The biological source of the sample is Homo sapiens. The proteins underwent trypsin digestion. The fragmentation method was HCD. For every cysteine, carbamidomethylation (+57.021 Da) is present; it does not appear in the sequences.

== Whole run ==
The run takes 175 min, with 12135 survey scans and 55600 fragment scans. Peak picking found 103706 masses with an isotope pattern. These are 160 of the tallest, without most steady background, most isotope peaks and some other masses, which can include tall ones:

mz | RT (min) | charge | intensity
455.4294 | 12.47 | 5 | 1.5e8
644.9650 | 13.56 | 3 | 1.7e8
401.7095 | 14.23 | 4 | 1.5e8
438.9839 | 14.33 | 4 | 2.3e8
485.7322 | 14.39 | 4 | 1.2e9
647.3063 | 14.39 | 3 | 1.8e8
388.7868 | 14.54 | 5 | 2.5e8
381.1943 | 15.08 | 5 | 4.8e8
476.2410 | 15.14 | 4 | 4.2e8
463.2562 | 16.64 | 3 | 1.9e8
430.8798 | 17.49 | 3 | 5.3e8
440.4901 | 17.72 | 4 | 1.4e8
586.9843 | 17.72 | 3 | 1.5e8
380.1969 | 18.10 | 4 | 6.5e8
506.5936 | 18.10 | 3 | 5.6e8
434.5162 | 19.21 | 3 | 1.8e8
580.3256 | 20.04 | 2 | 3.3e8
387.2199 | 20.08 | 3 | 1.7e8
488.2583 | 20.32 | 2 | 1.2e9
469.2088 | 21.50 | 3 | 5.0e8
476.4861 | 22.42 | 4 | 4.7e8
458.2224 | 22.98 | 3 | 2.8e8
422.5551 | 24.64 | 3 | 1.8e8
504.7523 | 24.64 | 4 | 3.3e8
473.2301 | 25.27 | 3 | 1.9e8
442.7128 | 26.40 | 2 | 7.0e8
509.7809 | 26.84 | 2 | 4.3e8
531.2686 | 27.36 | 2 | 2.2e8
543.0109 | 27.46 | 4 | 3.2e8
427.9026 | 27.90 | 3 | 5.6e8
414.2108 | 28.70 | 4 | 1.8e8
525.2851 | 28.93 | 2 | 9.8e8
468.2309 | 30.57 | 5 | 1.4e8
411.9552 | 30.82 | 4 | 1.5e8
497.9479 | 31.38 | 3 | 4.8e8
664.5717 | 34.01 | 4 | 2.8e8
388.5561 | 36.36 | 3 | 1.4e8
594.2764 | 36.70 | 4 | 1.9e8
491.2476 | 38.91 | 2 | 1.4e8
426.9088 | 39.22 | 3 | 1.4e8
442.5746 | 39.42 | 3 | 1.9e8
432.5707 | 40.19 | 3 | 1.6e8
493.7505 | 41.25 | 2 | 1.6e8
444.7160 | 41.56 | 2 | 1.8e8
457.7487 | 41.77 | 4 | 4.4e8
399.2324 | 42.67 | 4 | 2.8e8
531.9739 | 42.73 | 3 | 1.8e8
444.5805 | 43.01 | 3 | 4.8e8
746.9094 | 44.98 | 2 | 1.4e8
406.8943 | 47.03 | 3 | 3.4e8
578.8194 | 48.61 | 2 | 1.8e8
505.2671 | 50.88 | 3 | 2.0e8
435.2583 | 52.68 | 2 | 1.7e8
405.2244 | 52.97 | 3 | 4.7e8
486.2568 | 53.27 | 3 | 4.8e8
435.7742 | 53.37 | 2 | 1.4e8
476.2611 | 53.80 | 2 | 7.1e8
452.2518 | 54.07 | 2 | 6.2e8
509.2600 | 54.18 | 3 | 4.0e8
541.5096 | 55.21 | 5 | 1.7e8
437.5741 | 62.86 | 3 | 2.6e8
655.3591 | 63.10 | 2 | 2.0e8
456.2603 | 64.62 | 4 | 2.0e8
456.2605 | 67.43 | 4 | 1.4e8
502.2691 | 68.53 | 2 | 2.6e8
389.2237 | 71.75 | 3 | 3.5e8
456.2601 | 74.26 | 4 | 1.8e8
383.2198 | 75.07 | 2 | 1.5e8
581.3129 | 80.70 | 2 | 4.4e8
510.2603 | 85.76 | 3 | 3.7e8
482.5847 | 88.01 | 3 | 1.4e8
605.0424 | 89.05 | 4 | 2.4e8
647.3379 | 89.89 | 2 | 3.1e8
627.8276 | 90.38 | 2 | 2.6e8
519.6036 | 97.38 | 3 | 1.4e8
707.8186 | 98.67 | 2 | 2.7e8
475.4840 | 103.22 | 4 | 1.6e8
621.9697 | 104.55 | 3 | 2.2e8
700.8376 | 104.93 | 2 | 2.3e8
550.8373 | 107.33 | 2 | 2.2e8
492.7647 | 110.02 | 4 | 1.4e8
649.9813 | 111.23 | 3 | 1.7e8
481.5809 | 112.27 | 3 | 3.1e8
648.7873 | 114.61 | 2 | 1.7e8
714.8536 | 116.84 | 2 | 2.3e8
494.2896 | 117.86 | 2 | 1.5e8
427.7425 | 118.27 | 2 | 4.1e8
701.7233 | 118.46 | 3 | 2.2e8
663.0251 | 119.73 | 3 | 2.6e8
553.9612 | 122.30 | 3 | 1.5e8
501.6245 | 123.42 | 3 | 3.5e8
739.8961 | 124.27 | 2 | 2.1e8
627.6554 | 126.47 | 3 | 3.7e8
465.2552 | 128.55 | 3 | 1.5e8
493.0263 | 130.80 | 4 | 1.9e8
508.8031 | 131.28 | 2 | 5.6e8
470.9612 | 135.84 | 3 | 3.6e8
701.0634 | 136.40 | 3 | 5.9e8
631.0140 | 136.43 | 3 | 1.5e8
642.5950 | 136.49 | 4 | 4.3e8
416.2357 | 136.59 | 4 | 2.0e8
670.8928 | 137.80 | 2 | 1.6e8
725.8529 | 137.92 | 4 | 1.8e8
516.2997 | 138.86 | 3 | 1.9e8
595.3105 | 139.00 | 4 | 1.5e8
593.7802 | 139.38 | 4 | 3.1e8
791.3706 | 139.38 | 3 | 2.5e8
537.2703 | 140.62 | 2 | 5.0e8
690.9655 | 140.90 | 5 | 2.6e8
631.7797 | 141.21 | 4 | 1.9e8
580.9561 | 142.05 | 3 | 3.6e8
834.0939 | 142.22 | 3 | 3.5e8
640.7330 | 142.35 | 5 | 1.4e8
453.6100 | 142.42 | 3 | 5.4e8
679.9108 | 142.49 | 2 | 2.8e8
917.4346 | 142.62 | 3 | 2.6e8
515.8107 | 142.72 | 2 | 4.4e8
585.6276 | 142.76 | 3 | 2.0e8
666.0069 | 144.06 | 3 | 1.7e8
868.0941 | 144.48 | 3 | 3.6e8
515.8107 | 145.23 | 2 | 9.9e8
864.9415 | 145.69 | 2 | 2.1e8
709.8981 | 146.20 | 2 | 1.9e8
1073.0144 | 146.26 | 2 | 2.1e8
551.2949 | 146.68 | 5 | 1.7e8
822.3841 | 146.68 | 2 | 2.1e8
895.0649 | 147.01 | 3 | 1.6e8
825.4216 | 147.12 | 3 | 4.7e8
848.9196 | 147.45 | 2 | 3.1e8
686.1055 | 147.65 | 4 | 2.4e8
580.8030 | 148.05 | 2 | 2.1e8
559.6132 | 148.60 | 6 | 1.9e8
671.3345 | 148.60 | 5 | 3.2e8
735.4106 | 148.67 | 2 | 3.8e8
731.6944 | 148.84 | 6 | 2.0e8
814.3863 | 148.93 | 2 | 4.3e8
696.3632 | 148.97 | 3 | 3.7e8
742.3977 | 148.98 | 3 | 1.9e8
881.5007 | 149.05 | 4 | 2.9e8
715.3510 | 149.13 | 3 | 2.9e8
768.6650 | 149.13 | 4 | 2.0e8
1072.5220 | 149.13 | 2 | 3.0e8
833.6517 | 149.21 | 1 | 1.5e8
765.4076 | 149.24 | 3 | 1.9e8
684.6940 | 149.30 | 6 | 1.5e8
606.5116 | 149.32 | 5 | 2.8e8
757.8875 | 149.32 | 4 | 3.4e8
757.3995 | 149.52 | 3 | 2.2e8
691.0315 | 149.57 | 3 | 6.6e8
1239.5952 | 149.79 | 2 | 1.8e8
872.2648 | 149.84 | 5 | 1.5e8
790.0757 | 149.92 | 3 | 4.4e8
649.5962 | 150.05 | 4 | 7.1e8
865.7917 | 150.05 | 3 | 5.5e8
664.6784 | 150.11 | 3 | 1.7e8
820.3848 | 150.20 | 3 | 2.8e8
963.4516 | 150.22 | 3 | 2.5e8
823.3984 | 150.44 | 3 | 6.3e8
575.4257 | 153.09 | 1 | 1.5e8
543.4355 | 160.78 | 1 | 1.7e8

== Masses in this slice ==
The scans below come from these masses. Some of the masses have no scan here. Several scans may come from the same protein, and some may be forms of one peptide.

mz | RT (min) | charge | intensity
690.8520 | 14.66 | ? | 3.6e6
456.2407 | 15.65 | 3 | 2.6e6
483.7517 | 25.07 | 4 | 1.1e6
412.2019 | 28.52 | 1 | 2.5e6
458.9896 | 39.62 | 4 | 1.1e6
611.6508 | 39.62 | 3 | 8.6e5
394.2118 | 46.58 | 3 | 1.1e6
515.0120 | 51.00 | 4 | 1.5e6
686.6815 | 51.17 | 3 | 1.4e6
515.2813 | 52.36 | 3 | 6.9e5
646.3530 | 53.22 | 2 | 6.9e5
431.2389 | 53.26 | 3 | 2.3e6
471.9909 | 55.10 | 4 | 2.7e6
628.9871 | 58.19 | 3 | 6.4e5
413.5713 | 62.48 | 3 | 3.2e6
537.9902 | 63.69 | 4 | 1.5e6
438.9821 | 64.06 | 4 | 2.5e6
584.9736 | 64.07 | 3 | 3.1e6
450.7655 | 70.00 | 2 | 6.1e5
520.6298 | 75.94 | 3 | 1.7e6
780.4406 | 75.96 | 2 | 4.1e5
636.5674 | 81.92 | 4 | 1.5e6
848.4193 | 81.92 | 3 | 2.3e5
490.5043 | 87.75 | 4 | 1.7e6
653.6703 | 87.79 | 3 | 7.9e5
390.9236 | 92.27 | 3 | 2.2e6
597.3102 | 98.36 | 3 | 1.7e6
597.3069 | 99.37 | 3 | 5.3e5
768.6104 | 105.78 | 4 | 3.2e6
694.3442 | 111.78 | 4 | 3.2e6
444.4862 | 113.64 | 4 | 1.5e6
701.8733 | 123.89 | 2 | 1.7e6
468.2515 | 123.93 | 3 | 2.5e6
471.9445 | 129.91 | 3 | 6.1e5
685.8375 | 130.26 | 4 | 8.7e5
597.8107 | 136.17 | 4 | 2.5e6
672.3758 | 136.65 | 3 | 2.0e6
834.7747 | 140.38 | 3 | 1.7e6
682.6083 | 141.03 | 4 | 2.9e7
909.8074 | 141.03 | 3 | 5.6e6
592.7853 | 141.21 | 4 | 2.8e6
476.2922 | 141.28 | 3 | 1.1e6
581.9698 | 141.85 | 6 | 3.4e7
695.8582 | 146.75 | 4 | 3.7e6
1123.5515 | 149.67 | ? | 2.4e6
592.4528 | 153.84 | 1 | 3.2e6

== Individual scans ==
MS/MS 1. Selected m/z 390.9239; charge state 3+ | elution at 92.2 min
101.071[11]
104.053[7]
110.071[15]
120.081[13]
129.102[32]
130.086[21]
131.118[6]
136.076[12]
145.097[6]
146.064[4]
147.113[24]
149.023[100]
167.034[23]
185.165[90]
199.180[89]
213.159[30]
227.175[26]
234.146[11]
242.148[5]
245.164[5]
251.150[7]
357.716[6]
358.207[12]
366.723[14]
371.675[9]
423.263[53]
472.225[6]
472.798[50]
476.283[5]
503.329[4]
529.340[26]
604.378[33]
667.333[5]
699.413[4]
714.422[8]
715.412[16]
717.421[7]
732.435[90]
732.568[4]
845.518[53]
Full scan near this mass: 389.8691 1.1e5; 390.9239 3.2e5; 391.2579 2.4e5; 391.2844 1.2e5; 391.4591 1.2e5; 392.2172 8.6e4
Call: LLVLQTRLSK
Probability correct: 0.99
Protein: A-kinase anchor protein 9 (AKAP9, Q99996)
Ions assigned: 147.113 (y1), 234.146 (y2), 503.329 (y4), 604.378 (y5), 732.435 (y6), 366.723 (y6++), 845.518 (y7), 423.263 (y7++), 472.798 (y8++), 529.340 (y9++), 227.175 (b2), 129.102 (y1-H2O), 130.086 (y1-NH3), 714.422 (y6-H2O), 715.412 (y6-NH3), 357.716 (y6-H2O++), 358.207 (y6-NH3++), 199.180 (a2), 185.165 (int LV-CO), 213.159 (int LV), 242.148 (int LQ), 101.071 (Q immonium)

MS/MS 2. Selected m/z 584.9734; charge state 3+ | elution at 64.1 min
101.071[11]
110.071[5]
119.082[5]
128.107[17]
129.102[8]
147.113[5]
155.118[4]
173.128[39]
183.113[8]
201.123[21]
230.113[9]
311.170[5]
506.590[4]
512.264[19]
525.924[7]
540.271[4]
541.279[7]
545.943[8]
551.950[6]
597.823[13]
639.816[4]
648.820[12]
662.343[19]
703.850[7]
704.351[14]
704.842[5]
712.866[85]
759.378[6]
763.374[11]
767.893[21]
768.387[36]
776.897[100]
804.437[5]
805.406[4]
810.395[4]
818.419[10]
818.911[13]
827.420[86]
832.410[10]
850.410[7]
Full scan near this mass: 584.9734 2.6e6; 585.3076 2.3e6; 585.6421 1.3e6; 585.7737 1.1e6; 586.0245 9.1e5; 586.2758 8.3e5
Call: VTQTELMRESFRQK
Probability correct: 0.99
Protein: A-kinase anchor protein 9 (AKAP9, Q99996)
Ions assigned: 147.113 (y1), 541.279 (y8++), 597.823 (y9++), 662.343 (y10++), 712.866 (y11++), 776.897 (y12++), 827.420 (y13++), 551.950 (y13+++), 201.123 (b2), 129.102 (y1-H2O), 704.351 (y11-NH3++), 767.893 (y12-H2O++), 768.387 (y12-NH3++), 818.419 (y13-H2O++), 818.911 (y13-NH3++), 183.113 (b2-H2O), 311.170 (b3-H2O), 173.128 (a2), 230.113 (int TQ), 101.071 (Q immonium)

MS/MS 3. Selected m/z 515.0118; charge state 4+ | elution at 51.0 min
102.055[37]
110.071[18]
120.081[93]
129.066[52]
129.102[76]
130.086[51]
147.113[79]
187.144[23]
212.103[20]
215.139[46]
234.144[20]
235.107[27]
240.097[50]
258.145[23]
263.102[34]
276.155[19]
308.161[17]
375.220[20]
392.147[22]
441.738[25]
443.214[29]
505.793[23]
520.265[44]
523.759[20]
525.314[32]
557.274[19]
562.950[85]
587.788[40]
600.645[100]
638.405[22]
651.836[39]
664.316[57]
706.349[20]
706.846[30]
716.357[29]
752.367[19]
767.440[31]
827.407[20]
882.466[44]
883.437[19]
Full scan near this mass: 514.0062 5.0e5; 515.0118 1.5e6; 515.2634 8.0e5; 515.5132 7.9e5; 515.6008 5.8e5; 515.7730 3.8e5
Call: EQLQRDIQERNEEIEK
Probability correct: 0.90
Protein: A-kinase anchor protein 9 (AKAP9, Q99996)
Ions assigned: 147.113 (y1), 276.155 (y2), 523.759 (y8++), 587.788 (y9++), 520.265 (y12+++), 562.950 (y13+++), 600.645 (y14+++), 129.102 (y1-H2O), 130.086 (y1-NH3), 258.145 (y2-H2O), 240.097 (b2-H2O), 752.367 (b6-H2O), 102.055 (a1)
Probable second peptide in the scan: FDELHQLK, charge 2, m/z 515.27; its peaks: 263.102 (b2), 392.147 (b3), 525.314 (y4), 767.440 (y6), 882.466 (y7)

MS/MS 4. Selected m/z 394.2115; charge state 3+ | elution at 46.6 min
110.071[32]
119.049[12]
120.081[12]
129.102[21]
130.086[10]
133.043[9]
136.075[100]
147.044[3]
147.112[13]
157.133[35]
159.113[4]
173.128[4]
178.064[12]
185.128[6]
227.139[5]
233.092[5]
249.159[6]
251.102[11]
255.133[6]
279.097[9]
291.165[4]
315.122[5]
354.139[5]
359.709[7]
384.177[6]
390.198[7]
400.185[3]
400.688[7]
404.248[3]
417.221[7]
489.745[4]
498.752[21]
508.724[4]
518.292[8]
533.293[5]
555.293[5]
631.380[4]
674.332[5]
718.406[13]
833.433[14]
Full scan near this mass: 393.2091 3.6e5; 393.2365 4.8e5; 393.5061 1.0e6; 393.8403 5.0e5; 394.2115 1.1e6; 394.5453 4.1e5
Call: ALYN(+0.98)SIKNEK
Probability correct: 0.99
Protein: PH and SEC7 domain-containing protein 3 (PSD3, Q9NYI0)
Ions assigned: 147.112 (y1), 390.198 (y3), 518.292 (y4), 631.380 (y5), 718.406 (y6), 359.709 (y6++), 833.433 (y7), 417.221 (y7++), 498.752 (y8++), 555.293 (y9++), 185.128 (b2), 129.102 (y1-H2O), 130.086 (y1-NH3), 489.745 (y8-H2O++), 157.133 (a2), 251.102 (int YN(+0.98)-CO), 279.097 (int YN(+0.98)), 136.075 (Y immonium)

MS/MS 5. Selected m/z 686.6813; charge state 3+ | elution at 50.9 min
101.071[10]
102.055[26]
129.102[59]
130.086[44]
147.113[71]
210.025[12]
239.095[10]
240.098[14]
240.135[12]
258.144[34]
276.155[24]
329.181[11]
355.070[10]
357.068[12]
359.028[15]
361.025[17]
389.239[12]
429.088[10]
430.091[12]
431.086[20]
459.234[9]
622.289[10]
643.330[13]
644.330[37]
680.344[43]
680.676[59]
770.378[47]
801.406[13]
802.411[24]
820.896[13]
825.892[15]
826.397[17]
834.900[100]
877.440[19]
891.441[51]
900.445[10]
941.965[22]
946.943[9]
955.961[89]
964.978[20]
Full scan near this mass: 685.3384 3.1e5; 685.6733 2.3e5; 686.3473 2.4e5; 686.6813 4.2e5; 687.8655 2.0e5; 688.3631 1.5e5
Call: EQLQRDIQERNEEIEK isolated at M+1
Probability correct: 0.90
Protein: A-kinase anchor protein 9 (AKAP9, Q99996)
Ions assigned: 147.113 (y1), 276.155 (y2), 389.239 (y3), 459.234 (y7++), 644.330 (y10++), 643.330 (y15+++), 770.378 (b6), 834.900 (b13++), 891.441 (b14++), 955.961 (b15++), 129.102 (y1-H2O), 130.086 (y1-NH3), 258.144 (y2-H2O), 900.445 (y7-NH3), 240.098 (b2-H2O), 825.892 (b13-H2O++), 102.055 (a1), 680.344 (precursor-H2O+++), 680.676 (precursor-NH3+++), 101.071 (Q immonium), 826.397 (b13-H2O++ iso1)

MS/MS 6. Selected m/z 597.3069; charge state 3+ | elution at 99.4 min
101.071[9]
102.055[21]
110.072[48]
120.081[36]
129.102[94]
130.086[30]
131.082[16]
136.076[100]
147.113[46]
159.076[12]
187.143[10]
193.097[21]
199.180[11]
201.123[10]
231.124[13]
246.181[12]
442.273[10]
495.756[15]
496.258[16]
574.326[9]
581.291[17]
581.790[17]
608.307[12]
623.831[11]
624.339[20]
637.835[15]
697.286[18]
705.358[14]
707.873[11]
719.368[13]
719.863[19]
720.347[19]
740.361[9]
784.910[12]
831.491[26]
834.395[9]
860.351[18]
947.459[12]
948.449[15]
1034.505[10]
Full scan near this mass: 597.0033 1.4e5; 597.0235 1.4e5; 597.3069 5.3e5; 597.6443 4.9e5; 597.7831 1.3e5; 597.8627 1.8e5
Call: TRYEM(+15.99)YVSILKEGGK
Probability correct: 0.90
Protein: PH and SEC7 domain-containing protein 3 (PSD3, Q9NYI0)
Ions assigned: 147.113 (y1), 131.082 (y3++), 831.491 (y8), 697.286 (b5), 860.351 (b6), 129.102 (y1-H2O), 130.086 (y1-NH3), 102.055 (E immonium), 136.076 (Y immonium)

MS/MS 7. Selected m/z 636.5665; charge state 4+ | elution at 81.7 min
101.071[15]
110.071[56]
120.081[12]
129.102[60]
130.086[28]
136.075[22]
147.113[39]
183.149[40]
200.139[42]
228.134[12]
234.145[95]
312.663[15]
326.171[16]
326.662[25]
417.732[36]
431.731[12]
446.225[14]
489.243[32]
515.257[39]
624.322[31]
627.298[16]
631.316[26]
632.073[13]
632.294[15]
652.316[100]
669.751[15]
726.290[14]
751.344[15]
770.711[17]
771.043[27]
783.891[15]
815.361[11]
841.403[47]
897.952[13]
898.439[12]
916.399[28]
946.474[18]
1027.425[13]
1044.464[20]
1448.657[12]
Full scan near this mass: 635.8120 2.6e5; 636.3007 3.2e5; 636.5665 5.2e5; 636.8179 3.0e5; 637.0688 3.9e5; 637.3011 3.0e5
Call: RETQHPIDFETSLQRTASPDSK
Probability correct: 0.90
Protein: PH and SEC7 domain-containing protein 3 (PSD3, Q9NYI0)
Ions assigned: 147.113 (y1), 234.145 (y2), 446.225 (y4), 783.891 (y14++), 841.403 (y15++), 897.952 (y16++), 946.474 (y17++), 631.316 (y17+++), 515.257 (b4), 652.316 (b5), 326.662 (b5++), 431.731 (b7++), 489.243 (b8++), 627.298 (b10++), 770.711 (b20+++), 129.102 (y1-H2O), 130.086 (y1-NH3), 624.322 (a5), 326.171 (int PID), 101.071 (Q immonium), 110.071 (H immonium), 120.081 (F immonium), 771.043 (b20+++ iso1)

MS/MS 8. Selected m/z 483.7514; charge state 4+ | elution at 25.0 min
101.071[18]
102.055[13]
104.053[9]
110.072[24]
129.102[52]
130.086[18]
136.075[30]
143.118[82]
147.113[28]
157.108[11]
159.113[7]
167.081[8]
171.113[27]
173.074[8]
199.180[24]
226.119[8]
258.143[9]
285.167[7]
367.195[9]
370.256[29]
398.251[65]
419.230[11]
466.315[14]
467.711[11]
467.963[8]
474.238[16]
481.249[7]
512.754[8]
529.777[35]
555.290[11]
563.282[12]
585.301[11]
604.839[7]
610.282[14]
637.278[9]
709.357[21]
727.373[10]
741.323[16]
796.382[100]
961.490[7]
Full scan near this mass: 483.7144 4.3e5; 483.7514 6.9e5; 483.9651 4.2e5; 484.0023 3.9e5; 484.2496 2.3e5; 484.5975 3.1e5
Call: ESSLRATQPSENDKLQK isolated at M+1
Probability correct: 0.60
Protein: A-kinase anchor protein 9 (AKAP9, Q99996), if the peptide is right
Ions assigned: 147.113 (y1), 961.490 (y8), 481.249 (y8++), 529.777 (y9++), 129.102 (y1-H2O), 130.086 (y1-NH3), 258.143 (y2-NH3), 585.301 (y10-NH3++), 555.290 (b5-H2O), 727.373 (b7-H2O), 102.055 (a1), 101.071 (Q immonium)

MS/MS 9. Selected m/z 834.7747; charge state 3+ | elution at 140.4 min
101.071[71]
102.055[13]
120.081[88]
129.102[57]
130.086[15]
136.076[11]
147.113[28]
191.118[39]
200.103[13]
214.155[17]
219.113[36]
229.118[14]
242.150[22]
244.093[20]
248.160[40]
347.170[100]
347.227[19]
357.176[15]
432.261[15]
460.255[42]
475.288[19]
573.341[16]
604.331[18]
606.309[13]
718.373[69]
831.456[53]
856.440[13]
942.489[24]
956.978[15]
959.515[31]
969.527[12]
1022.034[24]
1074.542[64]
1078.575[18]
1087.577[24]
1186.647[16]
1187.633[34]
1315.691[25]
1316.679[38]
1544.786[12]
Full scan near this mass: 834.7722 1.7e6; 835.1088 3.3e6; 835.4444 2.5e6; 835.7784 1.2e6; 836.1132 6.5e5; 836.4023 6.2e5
Call: FAQIIQEKEVEIDQLNEQVTK
Probability correct: 0.99
Protein: A-kinase anchor protein 9 (AKAP9, Q99996)
Ions assigned: 147.113 (y1), 248.160 (y2), 347.227 (y3), 475.288 (y4), 604.331 (y5), 718.373 (y6), 831.456 (y7), 959.515 (y8), 1074.542 (y9), 1187.633 (y10), 1316.679 (y11), 1544.786 (y13), 1022.034 (y17++), 1078.575 (y18++), 219.113 (b2), 347.170 (b3), 460.255 (b4), 573.341 (b5), 1087.577 (b9), 1186.647 (b10), 1315.691 (b11), 129.102 (y1-H2O), 130.086 (y1-NH3), 942.489 (y8-NH3), 956.978 (y16-NH3++), 191.118 (a2), 432.261 (a4), 200.103 (int AQ), 214.155 (int QI-CO), 229.118 (int EV), 242.150 (int QI), 244.093 (int DQ), 357.176 (int IDQ), 101.071 (Q immonium), 102.055 (E immonium), 120.081 (F immonium)

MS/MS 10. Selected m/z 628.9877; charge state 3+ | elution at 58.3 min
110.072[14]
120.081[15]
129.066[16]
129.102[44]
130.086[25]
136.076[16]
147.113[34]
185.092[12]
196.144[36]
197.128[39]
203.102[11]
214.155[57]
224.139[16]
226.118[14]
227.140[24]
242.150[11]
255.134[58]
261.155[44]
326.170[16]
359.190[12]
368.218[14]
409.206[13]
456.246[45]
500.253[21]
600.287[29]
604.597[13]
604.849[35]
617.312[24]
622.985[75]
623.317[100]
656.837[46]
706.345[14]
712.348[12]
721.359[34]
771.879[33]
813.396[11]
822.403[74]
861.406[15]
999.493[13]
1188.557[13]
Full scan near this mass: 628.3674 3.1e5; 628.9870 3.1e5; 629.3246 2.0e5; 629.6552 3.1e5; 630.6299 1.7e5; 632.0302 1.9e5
Call: QITTELAEHRSYPPDK
Probability correct: 0.99
Protein: PH and SEC7 domain-containing protein 3 (PSD3, Q9NYI0)
Ions assigned: 147.113 (y1), 359.190 (y3), 456.246 (y4), 706.345 (y6), 999.493 (y8), 500.253 (y8++), 600.287 (y10++), 656.837 (y11++), 721.359 (y12++), 771.879 (y13++), 822.403 (y14++), 242.150 (b2), 129.102 (y1-H2O), 130.086 (y1-NH3), 712.348 (y12-H2O++), 813.396 (y14-H2O++), 224.139 (b2-H2O), 326.170 (b3-NH3), 861.406 (b15-NH3++), 214.155 (a2), 622.985 (precursor-H2O+++), 623.317 (precursor-NH3+++), 185.092 (int TT-H2O), 203.102 (int TT), 110.072 (H immonium), 136.076 (Y immonium)

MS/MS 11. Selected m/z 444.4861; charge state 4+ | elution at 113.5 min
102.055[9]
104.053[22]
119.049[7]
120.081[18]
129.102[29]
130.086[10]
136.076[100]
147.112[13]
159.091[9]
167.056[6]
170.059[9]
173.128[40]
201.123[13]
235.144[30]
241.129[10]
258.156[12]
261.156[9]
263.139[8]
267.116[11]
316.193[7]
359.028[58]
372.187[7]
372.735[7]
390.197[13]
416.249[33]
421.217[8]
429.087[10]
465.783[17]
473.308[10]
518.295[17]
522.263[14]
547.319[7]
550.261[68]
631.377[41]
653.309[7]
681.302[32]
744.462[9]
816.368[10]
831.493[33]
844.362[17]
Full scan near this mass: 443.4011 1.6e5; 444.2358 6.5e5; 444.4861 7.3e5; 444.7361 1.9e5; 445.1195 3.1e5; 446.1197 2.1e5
Call: TRYEMYVSILKEGGK isolated at M+1
Probability correct: 0.99
Protein: PH and SEC7 domain-containing protein 3 (PSD3, Q9NYI0)
Ions assigned: 147.112 (y1), 261.156 (y3), 390.197 (y4), 518.295 (y5), 631.377 (y6), 316.193 (y6++), 744.462 (y7), 372.735 (y7++), 831.493 (y8), 416.249 (y8++), 465.783 (y9++), 547.319 (y10++), 258.156 (b2), 421.217 (b3), 550.261 (b4), 681.302 (b5), 844.362 (b6), 129.102 (y1-H2O), 130.086 (y1-NH3), 372.187 (y4-H2O), 241.129 (b2-NH3), 522.263 (a4), 653.309 (a5), 816.368 (a6), 173.128 (int SI-CO), 201.123 (int SI), 235.144 (int YV-CO), 263.139 (int YV), 102.055 (E immonium), 104.053 (M immonium), 136.076 (Y immonium)

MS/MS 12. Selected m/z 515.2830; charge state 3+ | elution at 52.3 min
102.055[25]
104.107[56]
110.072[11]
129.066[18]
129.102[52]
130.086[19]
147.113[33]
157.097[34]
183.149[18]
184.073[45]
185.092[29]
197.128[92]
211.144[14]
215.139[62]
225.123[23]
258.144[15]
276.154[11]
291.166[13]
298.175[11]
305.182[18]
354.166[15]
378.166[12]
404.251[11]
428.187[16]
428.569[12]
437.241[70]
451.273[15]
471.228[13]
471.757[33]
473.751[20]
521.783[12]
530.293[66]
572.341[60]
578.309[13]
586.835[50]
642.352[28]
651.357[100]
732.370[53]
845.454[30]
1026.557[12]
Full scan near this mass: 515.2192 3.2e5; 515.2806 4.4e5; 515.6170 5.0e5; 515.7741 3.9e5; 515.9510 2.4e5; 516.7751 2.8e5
Call: EIEILRQEEKEK
Probability correct: 0.99
Protein: A-kinase anchor protein 9 (AKAP9, Q99996)
Ions assigned: 147.113 (y1), 276.154 (y2), 404.251 (y3), 473.751 (y7++), 530.293 (y8++), 586.835 (y9++), 651.357 (y10++), 129.102 (y1-H2O), 130.086 (y1-NH3), 258.144 (y2-H2O), 521.783 (y8-NH3++), 642.352 (y10-H2O++), 225.123 (b2-H2O), 354.166 (b3-H2O), 102.055 (a1), 215.139 (a2)
Probable second peptide in the scan: SPICPALSGK, charge 2, m/z 515.27; its peaks: 185.092 (b2), 291.166 (y3), 298.175 (b3), 572.341 (y6), 732.370 (y7), 845.454 (y8)

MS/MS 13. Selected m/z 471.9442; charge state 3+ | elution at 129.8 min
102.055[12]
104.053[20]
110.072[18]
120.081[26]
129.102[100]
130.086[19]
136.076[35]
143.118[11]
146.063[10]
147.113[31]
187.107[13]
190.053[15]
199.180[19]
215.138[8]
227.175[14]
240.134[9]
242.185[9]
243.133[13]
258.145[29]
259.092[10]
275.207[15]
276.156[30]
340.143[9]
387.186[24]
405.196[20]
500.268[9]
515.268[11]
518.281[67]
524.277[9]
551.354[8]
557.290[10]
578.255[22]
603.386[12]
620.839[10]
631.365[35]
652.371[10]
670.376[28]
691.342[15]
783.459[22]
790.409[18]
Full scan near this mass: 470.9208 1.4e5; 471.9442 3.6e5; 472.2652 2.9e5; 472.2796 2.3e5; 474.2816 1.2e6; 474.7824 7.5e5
Call: LKEELGLILEEK
Probability correct: 0.98
Protein: A-kinase anchor protein 9 (AKAP9, Q99996)
Ions assigned: 147.113 (y1), 276.156 (y2), 405.196 (y3), 518.281 (y4), 631.365 (y5), 242.185 (b2), 500.268 (b4), 670.376 (b6), 783.459 (b7), 129.102 (y1-H2O), 130.086 (y1-NH3), 258.145 (y2-H2O), 387.186 (y3-H2O), 652.371 (b6-H2O), 199.180 (int LI-CO), 215.138 (int EL-CO), 227.175 (int LI), 243.133 (int EL), 259.092 (int EE), 102.055 (E immonium)

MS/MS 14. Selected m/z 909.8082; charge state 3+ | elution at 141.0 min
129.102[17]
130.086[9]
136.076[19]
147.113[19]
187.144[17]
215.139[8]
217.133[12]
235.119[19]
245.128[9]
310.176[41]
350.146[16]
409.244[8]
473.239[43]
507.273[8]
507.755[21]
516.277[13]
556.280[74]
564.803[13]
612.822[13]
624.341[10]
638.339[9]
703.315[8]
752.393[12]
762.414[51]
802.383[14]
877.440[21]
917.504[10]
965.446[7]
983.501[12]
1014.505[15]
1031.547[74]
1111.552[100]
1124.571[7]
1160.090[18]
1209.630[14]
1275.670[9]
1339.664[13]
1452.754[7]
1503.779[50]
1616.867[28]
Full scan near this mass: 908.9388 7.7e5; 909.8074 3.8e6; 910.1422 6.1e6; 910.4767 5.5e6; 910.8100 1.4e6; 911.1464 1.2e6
Call: TISRIGSTTNPFLDIPHDPNAAVYK
Probability correct: 0.99
Protein: PH and SEC7 domain-containing protein 3 (PSD3, Q9NYI0)
Ions assigned: 147.113 (y1), 310.176 (y2), 409.244 (y3), 762.414 (y7), 877.440 (y8), 1014.505 (y9), 507.755 (y9++), 1111.552 (y10), 556.280 (y10++), 612.822 (y11++), 1339.664 (y12), 1452.754 (y13), 215.139 (b2), 917.504 (b9), 1031.547 (b10), 516.277 (b10++), 564.803 (b11++), 1275.670 (b12), 638.339 (b12++), 1503.779 (b14), 752.393 (b14++), 1616.867 (b15), 983.501 (b18++), 1124.571 (b21++), 1160.090 (b22++), 1209.630 (b23++), 129.102 (y1-H2O), 130.086 (y1-NH3), 507.273 (b10-H2O++), 187.144 (a2), 217.133 (int PF-CO), 235.119 (int PH), 245.128 (int PF), 350.146 (int PHD), 473.239 (int PFLD), 136.076 (Y immonium)

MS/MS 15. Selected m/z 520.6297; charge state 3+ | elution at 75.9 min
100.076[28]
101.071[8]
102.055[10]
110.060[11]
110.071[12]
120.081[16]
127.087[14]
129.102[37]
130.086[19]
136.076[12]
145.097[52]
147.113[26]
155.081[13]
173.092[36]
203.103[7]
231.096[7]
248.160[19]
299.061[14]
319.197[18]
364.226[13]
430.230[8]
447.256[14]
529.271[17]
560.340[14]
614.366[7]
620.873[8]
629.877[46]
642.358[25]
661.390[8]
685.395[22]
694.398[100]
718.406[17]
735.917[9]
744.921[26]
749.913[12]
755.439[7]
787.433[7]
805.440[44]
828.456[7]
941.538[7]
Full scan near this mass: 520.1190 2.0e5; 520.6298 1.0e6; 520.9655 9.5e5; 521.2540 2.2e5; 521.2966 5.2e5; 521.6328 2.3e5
Call: ATEARIISGTLQATK
Probability correct: 0.99
Protein: PH and SEC7 domain-containing protein 3 (PSD3, Q9NYI0)
Ions assigned: 147.113 (y1), 248.160 (y2), 319.197 (y3), 447.256 (y4), 560.340 (y5), 661.390 (y6), 718.406 (y7), 805.440 (y8), 629.877 (y12++), 694.398 (y13++), 744.921 (y14++), 173.092 (b2), 529.271 (b5), 642.358 (b6), 755.439 (b7), 129.102 (y1-H2O), 130.086 (y1-NH3), 430.230 (y4-NH3), 787.433 (y8-H2O), 620.873 (y12-H2O++), 685.395 (y13-H2O++), 735.917 (y14-H2O++), 155.081 (b2-H2O), 145.097 (a2), 614.366 (a6), 203.103 (int TE-CO), 231.096 (int TE), 101.071 (Q immonium), 102.055 (E immonium)

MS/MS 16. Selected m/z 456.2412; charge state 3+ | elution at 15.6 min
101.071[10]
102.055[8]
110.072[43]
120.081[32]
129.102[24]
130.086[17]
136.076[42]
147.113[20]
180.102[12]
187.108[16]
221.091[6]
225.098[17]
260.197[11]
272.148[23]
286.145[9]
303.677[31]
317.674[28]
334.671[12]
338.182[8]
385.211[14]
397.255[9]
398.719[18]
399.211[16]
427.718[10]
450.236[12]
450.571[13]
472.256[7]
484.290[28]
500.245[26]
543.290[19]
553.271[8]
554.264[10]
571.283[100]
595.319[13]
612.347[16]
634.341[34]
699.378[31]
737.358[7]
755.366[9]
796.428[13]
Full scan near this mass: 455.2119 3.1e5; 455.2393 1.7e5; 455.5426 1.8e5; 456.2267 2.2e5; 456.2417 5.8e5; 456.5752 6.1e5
Call: DVREAPSQSHLK
Probability correct: 0.99
Protein: PH and SEC7 domain-containing protein 3 (PSD3, Q9NYI0)
Ions assigned: 147.113 (y1), 260.197 (y2), 397.255 (y3), 484.290 (y4), 612.347 (y5), 699.378 (y6), 796.428 (y7), 398.719 (y7++), 500.245 (b4), 571.283 (b5), 286.145 (b5++), 334.671 (b6++), 755.366 (b7), 554.264 (b10++), 129.102 (y1-H2O), 130.086 (y1-NH3), 595.319 (y5-NH3), 553.271 (b5-H2O), 737.358 (b7-H2O), 187.108 (a2), 543.290 (a5), 450.236 (precursor-H2O+++), 225.098 (int SH), 338.182 (int SHL), 101.071 (Q immonium), 102.055 (E immonium), 110.072 (H immonium), 450.571 (precursor-H2O+++ iso1)

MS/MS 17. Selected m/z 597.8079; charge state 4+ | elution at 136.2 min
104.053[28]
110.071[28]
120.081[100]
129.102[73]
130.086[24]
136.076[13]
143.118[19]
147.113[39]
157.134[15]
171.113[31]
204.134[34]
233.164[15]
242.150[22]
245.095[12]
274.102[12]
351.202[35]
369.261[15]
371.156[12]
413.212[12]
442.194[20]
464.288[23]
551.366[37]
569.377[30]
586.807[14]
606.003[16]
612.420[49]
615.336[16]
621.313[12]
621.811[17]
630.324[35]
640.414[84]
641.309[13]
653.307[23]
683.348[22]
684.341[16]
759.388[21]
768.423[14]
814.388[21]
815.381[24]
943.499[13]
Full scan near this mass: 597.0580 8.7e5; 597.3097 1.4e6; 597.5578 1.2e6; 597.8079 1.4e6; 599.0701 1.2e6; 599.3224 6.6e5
Call: LGLAIKESDAMSTQDQHVLFGK
Probability correct: 0.90
Protein: A-kinase anchor protein 9 (AKAP9, Q99996)
Ions assigned: 147.113 (y1), 204.134 (y2), 351.202 (y3), 464.288 (y4), 943.499 (y8), 586.807 (y10++), 630.324 (y11++), 171.113 (b2), 129.102 (y1-H2O), 130.086 (y1-NH3), 621.313 (y11-H2O++), 621.811 (y11-NH3++), 143.118 (a2), 242.150 (int GLA), 274.102 (int SDA), 104.053 (M immonium), 110.071 (H immonium), 120.081 (F immonium)

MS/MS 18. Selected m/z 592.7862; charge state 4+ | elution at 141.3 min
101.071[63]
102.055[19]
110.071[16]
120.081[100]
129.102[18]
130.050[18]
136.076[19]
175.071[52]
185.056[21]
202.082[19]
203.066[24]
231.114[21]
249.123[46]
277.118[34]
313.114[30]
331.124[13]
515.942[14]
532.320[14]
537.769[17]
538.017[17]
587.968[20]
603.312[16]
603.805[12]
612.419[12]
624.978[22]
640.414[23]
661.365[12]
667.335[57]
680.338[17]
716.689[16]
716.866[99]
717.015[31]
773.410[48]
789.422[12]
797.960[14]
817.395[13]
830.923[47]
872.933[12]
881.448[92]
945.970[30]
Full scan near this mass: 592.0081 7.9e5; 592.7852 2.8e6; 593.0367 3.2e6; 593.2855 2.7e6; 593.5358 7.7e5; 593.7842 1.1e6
Call: DSQFETDIVQRMEQETQRK
Probability correct: 0.99
Protein: A-kinase anchor protein 9 (AKAP9, Q99996)
Ions assigned: 532.320 (y4), 661.365 (y5), 789.422 (y6), 667.335 (y10++), 716.866 (y11++), 773.410 (y12++), 515.942 (y12+++), 830.923 (y13++), 881.448 (y14++), 587.968 (y14+++), 945.970 (y15++), 203.066 (b2), 331.124 (b3), 129.102 (y1-H2O), 872.933 (y14-NH3++), 185.056 (b2-H2O), 313.114 (b3-H2O), 175.071 (a2), 249.123 (int FE-CO), 277.118 (int FE), 101.071 (Q immonium), 102.055 (E immonium), 120.081 (F immonium)

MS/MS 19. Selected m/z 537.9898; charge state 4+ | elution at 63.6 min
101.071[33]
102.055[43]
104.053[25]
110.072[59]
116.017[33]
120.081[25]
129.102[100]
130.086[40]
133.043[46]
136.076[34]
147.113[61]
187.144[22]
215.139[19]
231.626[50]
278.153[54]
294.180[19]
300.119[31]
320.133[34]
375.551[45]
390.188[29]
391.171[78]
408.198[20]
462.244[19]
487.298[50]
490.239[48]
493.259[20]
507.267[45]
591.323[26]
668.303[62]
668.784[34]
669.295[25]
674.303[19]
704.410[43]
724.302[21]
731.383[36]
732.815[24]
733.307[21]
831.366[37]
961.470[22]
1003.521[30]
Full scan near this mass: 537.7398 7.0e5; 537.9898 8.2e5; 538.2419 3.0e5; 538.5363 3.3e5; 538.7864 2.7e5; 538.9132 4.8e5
Call: QAHAVCQQEQHYFNEMK isolated at M+1
Probability correct: 0.90
Protein: A-kinase anchor protein 9 (AKAP9, Q99996)
Ions assigned: 147.113 (y1), 278.153 (y2), 668.303 (y5), 831.366 (y6), 408.198 (b4), 507.267 (b5), 129.102 (y1-H2O), 130.086 (y1-NH3), 668.784 (y10-NH3++), 732.815 (y11-NH3++), 320.133 (b3-NH3), 390.188 (b4-H2O), 391.171 (b4-NH3), 490.239 (b5-NH3), 101.071 (a1), 102.055 (E immonium), 104.053 (M immonium), 110.072 (H immonium), 120.081 (F immonium), 133.043 (C(cam) immonium), 136.076 (Y immonium)

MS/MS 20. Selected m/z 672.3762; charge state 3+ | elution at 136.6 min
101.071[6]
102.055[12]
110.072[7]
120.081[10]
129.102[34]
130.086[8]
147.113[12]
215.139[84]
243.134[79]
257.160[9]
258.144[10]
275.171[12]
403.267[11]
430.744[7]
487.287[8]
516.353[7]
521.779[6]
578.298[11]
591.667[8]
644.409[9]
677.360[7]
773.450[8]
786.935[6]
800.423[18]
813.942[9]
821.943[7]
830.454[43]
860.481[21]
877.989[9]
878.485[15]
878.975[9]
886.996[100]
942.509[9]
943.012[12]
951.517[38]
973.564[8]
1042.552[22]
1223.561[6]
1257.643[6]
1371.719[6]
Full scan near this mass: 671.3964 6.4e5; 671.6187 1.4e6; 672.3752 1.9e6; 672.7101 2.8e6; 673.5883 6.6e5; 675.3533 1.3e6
Call: LELSQRLSDLSEQLKQK
Probability correct: 0.99
Protein: A-kinase anchor protein 9 (AKAP9, Q99996)
Ions assigned: 147.113 (y1), 275.171 (y2), 403.267 (y3), 516.353 (y4), 644.409 (y5), 773.450 (y6), 860.481 (y7), 430.744 (y7++), 973.564 (y8), 487.287 (y8++), 786.935 (y13++), 830.454 (y14++), 886.996 (y15++), 591.667 (y15+++), 951.517 (y16++), 243.134 (b2), 1042.552 (b9), 521.779 (b9++), 1371.719 (b12), 129.102 (y1-H2O), 130.086 (y1-NH3), 257.160 (y2-H2O), 258.144 (y2-NH3), 821.943 (y14-NH3++), 877.989 (y15-H2O++), 878.485 (y15-NH3++), 942.509 (y16-H2O++), 943.012 (y16-NH3++), 677.360 (b12-H2O++), 215.139 (a2), 101.071 (Q immonium), 102.055 (E immonium)

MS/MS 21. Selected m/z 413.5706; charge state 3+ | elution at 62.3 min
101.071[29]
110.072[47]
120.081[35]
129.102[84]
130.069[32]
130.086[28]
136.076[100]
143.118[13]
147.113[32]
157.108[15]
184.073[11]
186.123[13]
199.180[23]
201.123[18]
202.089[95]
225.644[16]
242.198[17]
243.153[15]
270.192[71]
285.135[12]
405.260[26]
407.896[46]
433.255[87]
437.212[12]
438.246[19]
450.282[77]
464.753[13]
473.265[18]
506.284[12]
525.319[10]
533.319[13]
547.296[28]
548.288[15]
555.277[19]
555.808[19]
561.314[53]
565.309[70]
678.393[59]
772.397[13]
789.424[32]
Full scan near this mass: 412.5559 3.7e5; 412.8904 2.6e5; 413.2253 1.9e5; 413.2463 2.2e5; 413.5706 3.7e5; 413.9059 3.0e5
Call: RLYQLDRFK
Probability correct: 0.99
Protein: PH and SEC7 domain-containing protein 3 (PSD3, Q9NYI0)
Ions assigned: 147.113 (y1), 450.282 (y3), 225.644 (y3++), 565.309 (y4), 678.393 (y5), 270.192 (b2), 433.255 (b3), 561.314 (b4), 789.424 (b6), 473.265 (b7++), 129.102 (y1-H2O), 130.086 (y1-NH3), 547.296 (y4-H2O), 772.397 (b6-NH3), 464.753 (b7-NH3++), 242.198 (a2), 405.260 (a3), 533.319 (a4), 407.896 (precursor-NH3+++), 101.071 (Q immonium), 120.081 (F immonium), 136.076 (Y immonium)

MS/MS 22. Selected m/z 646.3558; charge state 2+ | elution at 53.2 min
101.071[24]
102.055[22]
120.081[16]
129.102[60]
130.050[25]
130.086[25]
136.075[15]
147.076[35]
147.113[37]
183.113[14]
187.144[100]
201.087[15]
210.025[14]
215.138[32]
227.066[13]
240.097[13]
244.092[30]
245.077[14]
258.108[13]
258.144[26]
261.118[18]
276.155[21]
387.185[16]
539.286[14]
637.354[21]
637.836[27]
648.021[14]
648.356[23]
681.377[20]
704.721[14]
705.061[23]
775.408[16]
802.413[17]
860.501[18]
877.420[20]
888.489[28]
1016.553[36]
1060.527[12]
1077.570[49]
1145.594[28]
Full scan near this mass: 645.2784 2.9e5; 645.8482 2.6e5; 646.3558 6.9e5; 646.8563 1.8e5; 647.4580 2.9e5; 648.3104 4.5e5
Call: TLFERQIQEK
Probability correct: 0.99
Protein: A-kinase anchor protein 9 (AKAP9, Q99996)
Ions assigned: 147.113 (y1), 276.155 (y2), 1077.570 (y8), 539.286 (y8++), 215.138 (b2), 775.408 (b6), 888.489 (b7), 1016.553 (b8), 1145.594 (b9), 129.102 (y1-H2O), 130.086 (y1-NH3), 258.144 (y2-H2O), 387.185 (y3-NH3), 187.144 (a2), 860.501 (a7), 637.354 (precursor-H2O++), 637.836 (precursor-NH3++), 240.097 (int QE-H2O), 258.108 (int QE), 101.071 (Q immonium), 102.055 (E immonium), 120.081 (F immonium)

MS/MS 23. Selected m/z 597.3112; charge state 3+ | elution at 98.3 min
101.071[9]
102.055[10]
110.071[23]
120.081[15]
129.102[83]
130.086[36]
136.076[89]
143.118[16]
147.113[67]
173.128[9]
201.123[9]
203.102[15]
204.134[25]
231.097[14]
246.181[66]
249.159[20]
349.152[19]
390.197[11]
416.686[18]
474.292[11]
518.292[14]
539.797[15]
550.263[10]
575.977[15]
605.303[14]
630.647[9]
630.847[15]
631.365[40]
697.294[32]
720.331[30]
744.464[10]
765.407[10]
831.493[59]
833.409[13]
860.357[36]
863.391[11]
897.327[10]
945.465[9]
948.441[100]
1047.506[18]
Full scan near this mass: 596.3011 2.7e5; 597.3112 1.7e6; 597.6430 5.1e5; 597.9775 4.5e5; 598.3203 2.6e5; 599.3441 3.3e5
Same precursor as scan 6. The peaks in common include scan 6's b5, b6, y1 and y8.
Call: TRYEM(+15.99)YVSILKEGGK
Probability correct: 0.99
Protein: PH and SEC7 domain-containing protein 3 (PSD3, Q9NYI0)
Ions assigned: 147.113 (y1), 204.134 (y2), 390.197 (y4), 518.292 (y5), 744.464 (y7), 831.493 (y8), 550.263 (b4), 697.294 (b5), 349.152 (b5++), 860.357 (b6), 129.102 (y1-H2O), 130.086 (y1-NH3), 575.977 (precursor-CH4SO+++), 173.128 (int SI-CO), 201.123 (int SI), 102.055 (E immonium), 136.076 (Y immonium)

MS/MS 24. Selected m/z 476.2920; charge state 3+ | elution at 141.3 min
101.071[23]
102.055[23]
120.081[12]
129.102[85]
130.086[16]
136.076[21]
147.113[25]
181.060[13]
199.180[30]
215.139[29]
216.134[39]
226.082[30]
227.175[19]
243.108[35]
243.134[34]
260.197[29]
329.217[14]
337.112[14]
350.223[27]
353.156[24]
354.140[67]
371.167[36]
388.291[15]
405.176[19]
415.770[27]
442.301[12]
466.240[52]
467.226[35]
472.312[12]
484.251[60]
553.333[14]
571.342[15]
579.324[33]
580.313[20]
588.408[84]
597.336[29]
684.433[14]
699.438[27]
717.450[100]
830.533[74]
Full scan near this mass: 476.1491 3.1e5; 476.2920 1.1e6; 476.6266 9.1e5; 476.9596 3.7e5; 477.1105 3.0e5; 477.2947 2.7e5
Call: QNQLILEISKLK
Probability correct: 0.99
Protein: A-kinase anchor protein 9 (AKAP9, Q99996)
Ions assigned: 147.113 (y1), 260.197 (y2), 388.291 (y3), 588.408 (y5), 717.450 (y6), 830.533 (y7), 415.770 (y7++), 472.312 (y8++), 243.108 (b2), 371.167 (b3), 484.251 (b4), 597.336 (b5), 129.102 (y1-H2O), 130.086 (y1-NH3), 699.438 (y6-H2O), 350.223 (y6-H2O++), 226.082 (b2-NH3), 353.156 (b3-H2O), 354.140 (b3-NH3), 466.240 (b4-H2O), 467.226 (b4-NH3), 579.324 (b5-H2O), 580.313 (b5-NH3), 101.071 (a1), 199.180 (int LI-CO), 215.139 (int LE-CO), 216.134 (int SK), 227.175 (int LI), 243.134 (int LE), 329.217 (int ISK), 442.301 (int ISKL), 102.055 (E immonium)

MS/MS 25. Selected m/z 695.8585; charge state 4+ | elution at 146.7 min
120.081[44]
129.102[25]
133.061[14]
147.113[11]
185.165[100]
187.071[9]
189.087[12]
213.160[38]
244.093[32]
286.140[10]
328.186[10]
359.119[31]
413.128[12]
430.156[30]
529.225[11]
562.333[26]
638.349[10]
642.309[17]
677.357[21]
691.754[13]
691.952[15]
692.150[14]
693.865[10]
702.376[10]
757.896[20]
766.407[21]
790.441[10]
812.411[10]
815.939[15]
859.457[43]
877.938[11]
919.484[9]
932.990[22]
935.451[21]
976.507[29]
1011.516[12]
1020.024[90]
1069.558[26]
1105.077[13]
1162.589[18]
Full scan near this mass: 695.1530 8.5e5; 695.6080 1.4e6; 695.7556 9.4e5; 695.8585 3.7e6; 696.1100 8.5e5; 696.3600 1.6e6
Call: VLDQDAVSSFSVQQVEKELDTASRK isolated at M+1
Probability correct: 0.99
Protein: PH and SEC7 domain-containing protein 3 (PSD3, Q9NYI0)
Ions assigned: 147.113 (y1), 562.333 (y5), 677.357 (y6), 790.441 (y7), 919.484 (y8), 638.349 (y11++), 702.376 (y12++), 766.407 (y13++), 815.939 (y14++), 859.457 (y15++), 932.990 (y16++), 976.507 (y17++), 1020.024 (y18++), 1069.558 (y19++), 1105.077 (y20++), 1162.589 (y21++), 213.160 (b2), 328.186 (b3), 642.309 (b6), 129.102 (y1-H2O), 693.865 (y12-NH3++), 757.896 (y13-NH3++), 1011.516 (y18-NH3++), 185.165 (a2), 187.071 (int DA), 244.093 (int DQ), 286.140 (int DAV), 359.119 (int DQD), 430.156 (int DQDA), 120.081 (F immonium)

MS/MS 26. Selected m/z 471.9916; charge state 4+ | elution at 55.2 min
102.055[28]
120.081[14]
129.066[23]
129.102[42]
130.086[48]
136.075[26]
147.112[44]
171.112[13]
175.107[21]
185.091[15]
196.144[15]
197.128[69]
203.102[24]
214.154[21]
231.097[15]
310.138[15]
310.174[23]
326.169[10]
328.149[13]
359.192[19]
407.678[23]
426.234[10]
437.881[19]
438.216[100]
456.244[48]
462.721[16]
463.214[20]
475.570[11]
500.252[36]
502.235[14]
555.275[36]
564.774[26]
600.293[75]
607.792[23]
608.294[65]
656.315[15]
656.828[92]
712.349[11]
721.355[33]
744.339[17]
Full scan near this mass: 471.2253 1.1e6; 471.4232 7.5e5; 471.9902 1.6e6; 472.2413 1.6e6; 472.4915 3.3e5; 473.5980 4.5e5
The same neutral mass as scan 10, at another charge, but 3 min earlier. The peaks in common include scan 10's y1, y3, y4, y8++, y10++, y11++ and y12++.
Call: QITTELAEHRSYPPDK
Probability correct: 0.99
Protein: PH and SEC7 domain-containing protein 3 (PSD3, Q9NYI0)
Ions assigned: 147.112 (y1), 359.192 (y3), 456.244 (y4), 500.252 (y8++), 564.774 (y9++), 600.293 (y10++), 656.828 (y11++), 721.355 (y12++), 129.102 (y1-H2O), 130.086 (y1-NH3), 712.349 (y12-H2O++), 326.169 (b3-NH3), 426.234 (b4-H2O), 555.275 (b5-H2O), 214.154 (a2), 175.107 (int TT-CO), 185.091 (int TT-H2O), 203.102 (int TT), 231.097 (int TE), 310.138 (int PPD), 102.055 (E immonium), 136.075 (Y immonium)

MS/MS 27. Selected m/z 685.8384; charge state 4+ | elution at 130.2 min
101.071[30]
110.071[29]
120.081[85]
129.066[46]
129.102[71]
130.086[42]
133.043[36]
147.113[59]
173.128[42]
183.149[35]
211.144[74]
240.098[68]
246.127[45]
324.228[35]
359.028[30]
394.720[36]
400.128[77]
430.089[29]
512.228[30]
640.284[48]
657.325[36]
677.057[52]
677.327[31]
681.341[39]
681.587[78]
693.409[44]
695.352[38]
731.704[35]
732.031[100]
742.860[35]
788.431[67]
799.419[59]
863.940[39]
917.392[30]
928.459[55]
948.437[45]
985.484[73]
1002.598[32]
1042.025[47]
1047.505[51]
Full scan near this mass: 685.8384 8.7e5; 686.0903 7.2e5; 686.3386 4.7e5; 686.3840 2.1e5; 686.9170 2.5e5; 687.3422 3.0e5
Call: QQCIQLNEEIEKQRNTFSFAEK
Probability correct: 0.90
Protein: A-kinase anchor protein 9 (AKAP9, Q99996)
Ions assigned: 147.113 (y1), 799.419 (y13++), 863.940 (y14++), 928.459 (y15++), 985.484 (y16++), 657.325 (y16+++), 1042.025 (y17++), 129.102 (y1-H2O), 130.086 (y1-NH3), 240.098 (b2-NH3), 400.128 (b3-NH3), 512.228 (b4-H2O), 640.284 (b5-H2O), 101.071 (a1), 681.341 (precursor-H2O++++), 681.587 (precursor-NH3++++), 120.081 (F immonium), 133.043 (C(cam) immonium)

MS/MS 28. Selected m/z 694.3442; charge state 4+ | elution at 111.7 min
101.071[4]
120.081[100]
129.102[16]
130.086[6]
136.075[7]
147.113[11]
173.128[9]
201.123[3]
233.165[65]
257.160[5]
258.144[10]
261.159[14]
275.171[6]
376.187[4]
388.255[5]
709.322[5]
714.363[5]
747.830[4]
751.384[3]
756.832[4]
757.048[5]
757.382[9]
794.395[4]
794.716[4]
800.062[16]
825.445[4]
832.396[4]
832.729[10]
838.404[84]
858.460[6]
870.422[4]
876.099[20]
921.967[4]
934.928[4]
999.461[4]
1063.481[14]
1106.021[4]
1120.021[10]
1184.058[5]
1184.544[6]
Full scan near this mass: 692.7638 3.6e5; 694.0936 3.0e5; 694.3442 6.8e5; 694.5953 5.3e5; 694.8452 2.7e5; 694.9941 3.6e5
Call: FLDEQAIDREHERDVFQQEIQK isolated at M+1
Probability correct: 0.85
Protein: A-kinase anchor protein 9 (AKAP9, Q99996)
Ions assigned: 147.113 (y1), 275.171 (y2), 388.255 (y3), 714.363 (y17+++), 757.048 (y18+++), 800.062 (y19+++), 838.404 (y20+++), 876.099 (y21+++), 261.159 (b2), 376.187 (b3), 129.102 (y1-H2O), 130.086 (y1-NH3), 257.160 (y2-H2O), 258.144 (y2-NH3), 1120.021 (b18-H2O++), 1184.544 (b19-H2O++), 233.165 (a2), 101.071 (Q immonium), 120.081 (F immonium), 757.382 (y18+++ iso1)

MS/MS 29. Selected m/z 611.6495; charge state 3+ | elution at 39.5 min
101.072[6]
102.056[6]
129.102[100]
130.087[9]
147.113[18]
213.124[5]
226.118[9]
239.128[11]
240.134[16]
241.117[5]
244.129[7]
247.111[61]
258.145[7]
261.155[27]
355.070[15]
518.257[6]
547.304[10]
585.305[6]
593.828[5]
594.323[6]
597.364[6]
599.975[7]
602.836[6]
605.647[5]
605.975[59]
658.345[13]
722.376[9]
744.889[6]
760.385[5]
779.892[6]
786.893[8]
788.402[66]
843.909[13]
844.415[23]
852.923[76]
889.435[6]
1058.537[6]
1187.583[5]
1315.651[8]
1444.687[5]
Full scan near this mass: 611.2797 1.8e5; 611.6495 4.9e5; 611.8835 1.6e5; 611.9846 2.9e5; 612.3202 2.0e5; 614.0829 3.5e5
Call: KESTTRLQELEQENK
Probability correct: 0.99
Protein: A-kinase anchor protein 9 (AKAP9, Q99996)
Ions assigned: 147.113 (y1), 261.155 (y2), 518.257 (y4), 760.385 (y6), 889.435 (y7), 744.889 (y12++), 788.402 (y13++), 852.923 (y14++), 258.145 (b2), 593.828 (b10++), 658.345 (b11++), 722.376 (b12++), 786.893 (b13++), 843.909 (b14++), 129.102 (y1-H2O), 130.087 (y1-NH3), 244.129 (y2-NH3), 779.892 (y13-NH3++), 844.415 (y14-NH3++), 240.134 (b2-H2O), 241.117 (b2-NH3), 585.305 (b10-NH3++), 605.647 (precursor-H2O+++), 605.975 (precursor-NH3+++), 101.072 (Q immonium), 102.056 (E immonium)

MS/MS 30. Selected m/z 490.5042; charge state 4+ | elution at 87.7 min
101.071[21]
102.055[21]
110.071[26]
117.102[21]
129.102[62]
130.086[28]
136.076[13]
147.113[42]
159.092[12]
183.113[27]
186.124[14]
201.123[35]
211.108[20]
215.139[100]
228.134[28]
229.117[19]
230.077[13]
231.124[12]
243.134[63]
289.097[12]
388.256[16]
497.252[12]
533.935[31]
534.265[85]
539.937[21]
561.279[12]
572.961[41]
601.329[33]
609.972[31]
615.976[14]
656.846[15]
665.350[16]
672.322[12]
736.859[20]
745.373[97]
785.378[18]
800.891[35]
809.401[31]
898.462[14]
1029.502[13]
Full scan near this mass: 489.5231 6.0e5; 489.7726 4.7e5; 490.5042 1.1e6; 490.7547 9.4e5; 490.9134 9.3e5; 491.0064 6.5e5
Call: LEVQCQAEKVRDDLQK
Probability correct: 0.99
Protein: A-kinase anchor protein 9 (AKAP9, Q99996)
Ions assigned: 147.113 (y1), 388.256 (y3), 601.329 (y10++), 745.373 (y12++), 497.252 (y12+++), 809.401 (y13++), 539.937 (y13+++), 572.961 (y14+++), 615.976 (y15+++), 243.134 (b2), 129.102 (y1-H2O), 130.086 (y1-NH3), 656.846 (y11-NH3++), 736.859 (y12-NH3++), 800.891 (y13-NH3++), 215.139 (a2), 201.123 (int EV-CO), 211.108 (int EV-H2O), 228.134 (int VQ), 229.117 (int EV), 289.097 (int QC), 101.071 (Q immonium), 102.055 (E immonium)

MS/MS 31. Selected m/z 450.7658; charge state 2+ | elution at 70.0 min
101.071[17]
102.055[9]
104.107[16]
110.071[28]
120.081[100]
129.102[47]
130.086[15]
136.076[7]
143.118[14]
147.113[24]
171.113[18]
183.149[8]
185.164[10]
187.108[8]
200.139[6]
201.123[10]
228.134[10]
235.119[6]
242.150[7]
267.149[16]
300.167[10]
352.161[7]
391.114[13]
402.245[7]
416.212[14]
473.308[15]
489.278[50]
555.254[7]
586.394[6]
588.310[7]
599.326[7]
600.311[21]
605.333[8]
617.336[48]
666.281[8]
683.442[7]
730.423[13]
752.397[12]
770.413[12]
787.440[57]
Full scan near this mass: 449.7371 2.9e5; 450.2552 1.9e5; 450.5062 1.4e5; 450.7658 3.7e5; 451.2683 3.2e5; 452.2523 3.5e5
Call: LGLQSLRN
Probability correct: 0.99
Protein: ADP-ribosylation factor 4 (ARF4, P18085)
Ions assigned: 402.245 (y3), 489.278 (y4), 617.336 (y5), 730.423 (y6), 787.440 (y7), 171.113 (b2), 599.326 (y5-H2O), 600.311 (y5-NH3), 300.167 (y5-H2O++), 770.413 (y7-NH3), 143.118 (a2), 101.071 (Q immonium)

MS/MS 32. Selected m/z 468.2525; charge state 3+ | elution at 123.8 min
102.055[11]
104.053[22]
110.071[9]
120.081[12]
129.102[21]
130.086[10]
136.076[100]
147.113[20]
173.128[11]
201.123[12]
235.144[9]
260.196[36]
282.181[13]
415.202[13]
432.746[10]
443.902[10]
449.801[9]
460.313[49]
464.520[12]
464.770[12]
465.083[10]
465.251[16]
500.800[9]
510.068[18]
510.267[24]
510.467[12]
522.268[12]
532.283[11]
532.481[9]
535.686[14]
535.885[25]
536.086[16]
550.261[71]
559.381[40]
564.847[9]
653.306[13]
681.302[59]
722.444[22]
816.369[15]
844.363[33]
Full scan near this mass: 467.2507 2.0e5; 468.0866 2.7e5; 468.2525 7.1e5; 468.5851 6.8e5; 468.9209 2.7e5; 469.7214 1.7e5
Call: TRYEMYVSILK
Probability correct: 0.99
Protein: PH and SEC7 domain-containing protein 3 (PSD3, Q9NYI0)
Ions assigned: 147.113 (y1), 260.196 (y2), 460.313 (y4), 559.381 (y5), 722.444 (y6), 550.261 (b4), 681.302 (b5), 844.363 (b6), 129.102 (y1-H2O), 130.086 (y1-NH3), 522.268 (a4), 653.306 (a5), 816.369 (a6), 173.128 (int SI-CO), 201.123 (int SI), 102.055 (E immonium), 104.053 (M immonium), 136.076 (Y immonium)

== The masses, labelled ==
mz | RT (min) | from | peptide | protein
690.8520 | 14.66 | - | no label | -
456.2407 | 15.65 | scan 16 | DVREAPSQSHLK | PSD3
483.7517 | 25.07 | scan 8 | ESSLRATQPSENDKLQK isolated at M+1 (uncertain) | AKAP9, if the peptide is right
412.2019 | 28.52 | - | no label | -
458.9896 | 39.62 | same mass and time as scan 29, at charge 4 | KESTTRLQELEQENK | AKAP9
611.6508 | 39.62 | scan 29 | KESTTRLQELEQENK | AKAP9
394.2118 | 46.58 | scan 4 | ALYN(+0.98)SIKNEK | PSD3
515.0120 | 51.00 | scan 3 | EQLQRDIQERNEEIEK | AKAP9
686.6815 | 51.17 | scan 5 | EQLQRDIQERNEEIEK isolated at M+1 | AKAP9
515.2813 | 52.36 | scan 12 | EIEILRQEEKEK | AKAP9
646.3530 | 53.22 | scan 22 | TLFERQIQEK | AKAP9
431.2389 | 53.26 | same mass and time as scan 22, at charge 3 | TLFERQIQEK | AKAP9
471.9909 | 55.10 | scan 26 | QITTELAEHRSYPPDK | PSD3
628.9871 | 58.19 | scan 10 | QITTELAEHRSYPPDK | PSD3
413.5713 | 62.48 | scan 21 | RLYQLDRFK | PSD3
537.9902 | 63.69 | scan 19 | QAHAVCQQEQHYFNEMK isolated at M+1 | AKAP9
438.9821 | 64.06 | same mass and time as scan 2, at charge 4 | VTQTELMRESFRQK | AKAP9
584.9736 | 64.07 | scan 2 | VTQTELMRESFRQK | AKAP9
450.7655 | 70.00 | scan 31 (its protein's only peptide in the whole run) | LGLQSLRN | ARF4 (rests on one peptide)
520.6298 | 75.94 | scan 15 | ATEARIISGTLQATK | PSD3
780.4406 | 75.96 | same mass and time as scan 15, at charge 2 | ATEARIISGTLQATK | PSD3
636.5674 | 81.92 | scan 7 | RETQHPIDFETSLQRTASPDSK | PSD3
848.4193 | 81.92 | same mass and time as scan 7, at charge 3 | RETQHPIDFETSLQRTASPDSK | PSD3
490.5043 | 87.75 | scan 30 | LEVQCQAEKVRDDLQK | AKAP9
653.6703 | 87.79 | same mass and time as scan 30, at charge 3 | LEVQCQAEKVRDDLQK | AKAP9
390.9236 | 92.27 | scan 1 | LLVLQTRLSK | AKAP9
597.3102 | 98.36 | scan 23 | TRYEM(+15.99)YVSILKEGGK | PSD3
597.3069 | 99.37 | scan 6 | TRYEM(+15.99)YVSILKEGGK | PSD3
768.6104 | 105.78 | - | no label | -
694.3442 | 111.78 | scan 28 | FLDEQAIDREHERDVFQQEIQK isolated at M+1 | AKAP9
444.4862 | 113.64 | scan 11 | TRYEMYVSILKEGGK isolated at M+1 | PSD3
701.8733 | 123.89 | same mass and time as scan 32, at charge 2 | TRYEMYVSILK | PSD3
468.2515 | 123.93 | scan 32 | TRYEMYVSILK | PSD3
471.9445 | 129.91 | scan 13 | LKEELGLILEEK | AKAP9
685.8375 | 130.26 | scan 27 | QQCIQLNEEIEKQRNTFSFAEK | AKAP9
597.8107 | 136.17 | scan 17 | LGLAIKESDAMSTQDQHVLFGK | AKAP9
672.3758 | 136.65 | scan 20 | LELSQRLSDLSEQLKQK | AKAP9
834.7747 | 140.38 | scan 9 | FAQIIQEKEVEIDQLNEQVTK | AKAP9
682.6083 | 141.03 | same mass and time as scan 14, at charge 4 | TISRIGSTTNPFLDIPHDPNAAVYK | PSD3
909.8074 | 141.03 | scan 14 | TISRIGSTTNPFLDIPHDPNAAVYK | PSD3
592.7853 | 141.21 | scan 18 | DSQFETDIVQRMEQETQRK | AKAP9
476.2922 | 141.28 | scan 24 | QNQLILEISKLK | AKAP9
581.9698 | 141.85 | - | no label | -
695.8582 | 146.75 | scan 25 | VLDQDAVSSFSVQQVEKELDTASRK isolated at M+1 | PSD3
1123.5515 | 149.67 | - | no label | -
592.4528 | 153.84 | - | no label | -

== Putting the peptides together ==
- Scans 1, 2, 3, 5, 9, 12, 13, 17, 18, 19, 20, 22, 24, 27, 28, 29 and 30: 16 peptides of A-kinase anchor protein 9 (AKAP9, Q99996). These scans cover residues 411-429, 512-523, 692-703, 727-738, 834-855, 953-969, 1270-1279, 1476-1492, 1873-1886, 1932-1941, 2006-2021, 2068-2089, 2133-2148, 2238-2252 and 2261-2303 of its 3907 residues. Scan 8 may belong here too.
- Scans 4, 6, 7, 10, 11, 14, 15, 16, 21, 23, 25, 26 and 32: 10 peptides of PH and SEC7 domain-containing protein 3 (PSD3, Q9NYI0). These scans cover residues 113-124, 140-179, 314-335, 591-599, 726-735, 764-788, 942-957 and 979-993 of its 1048 residues.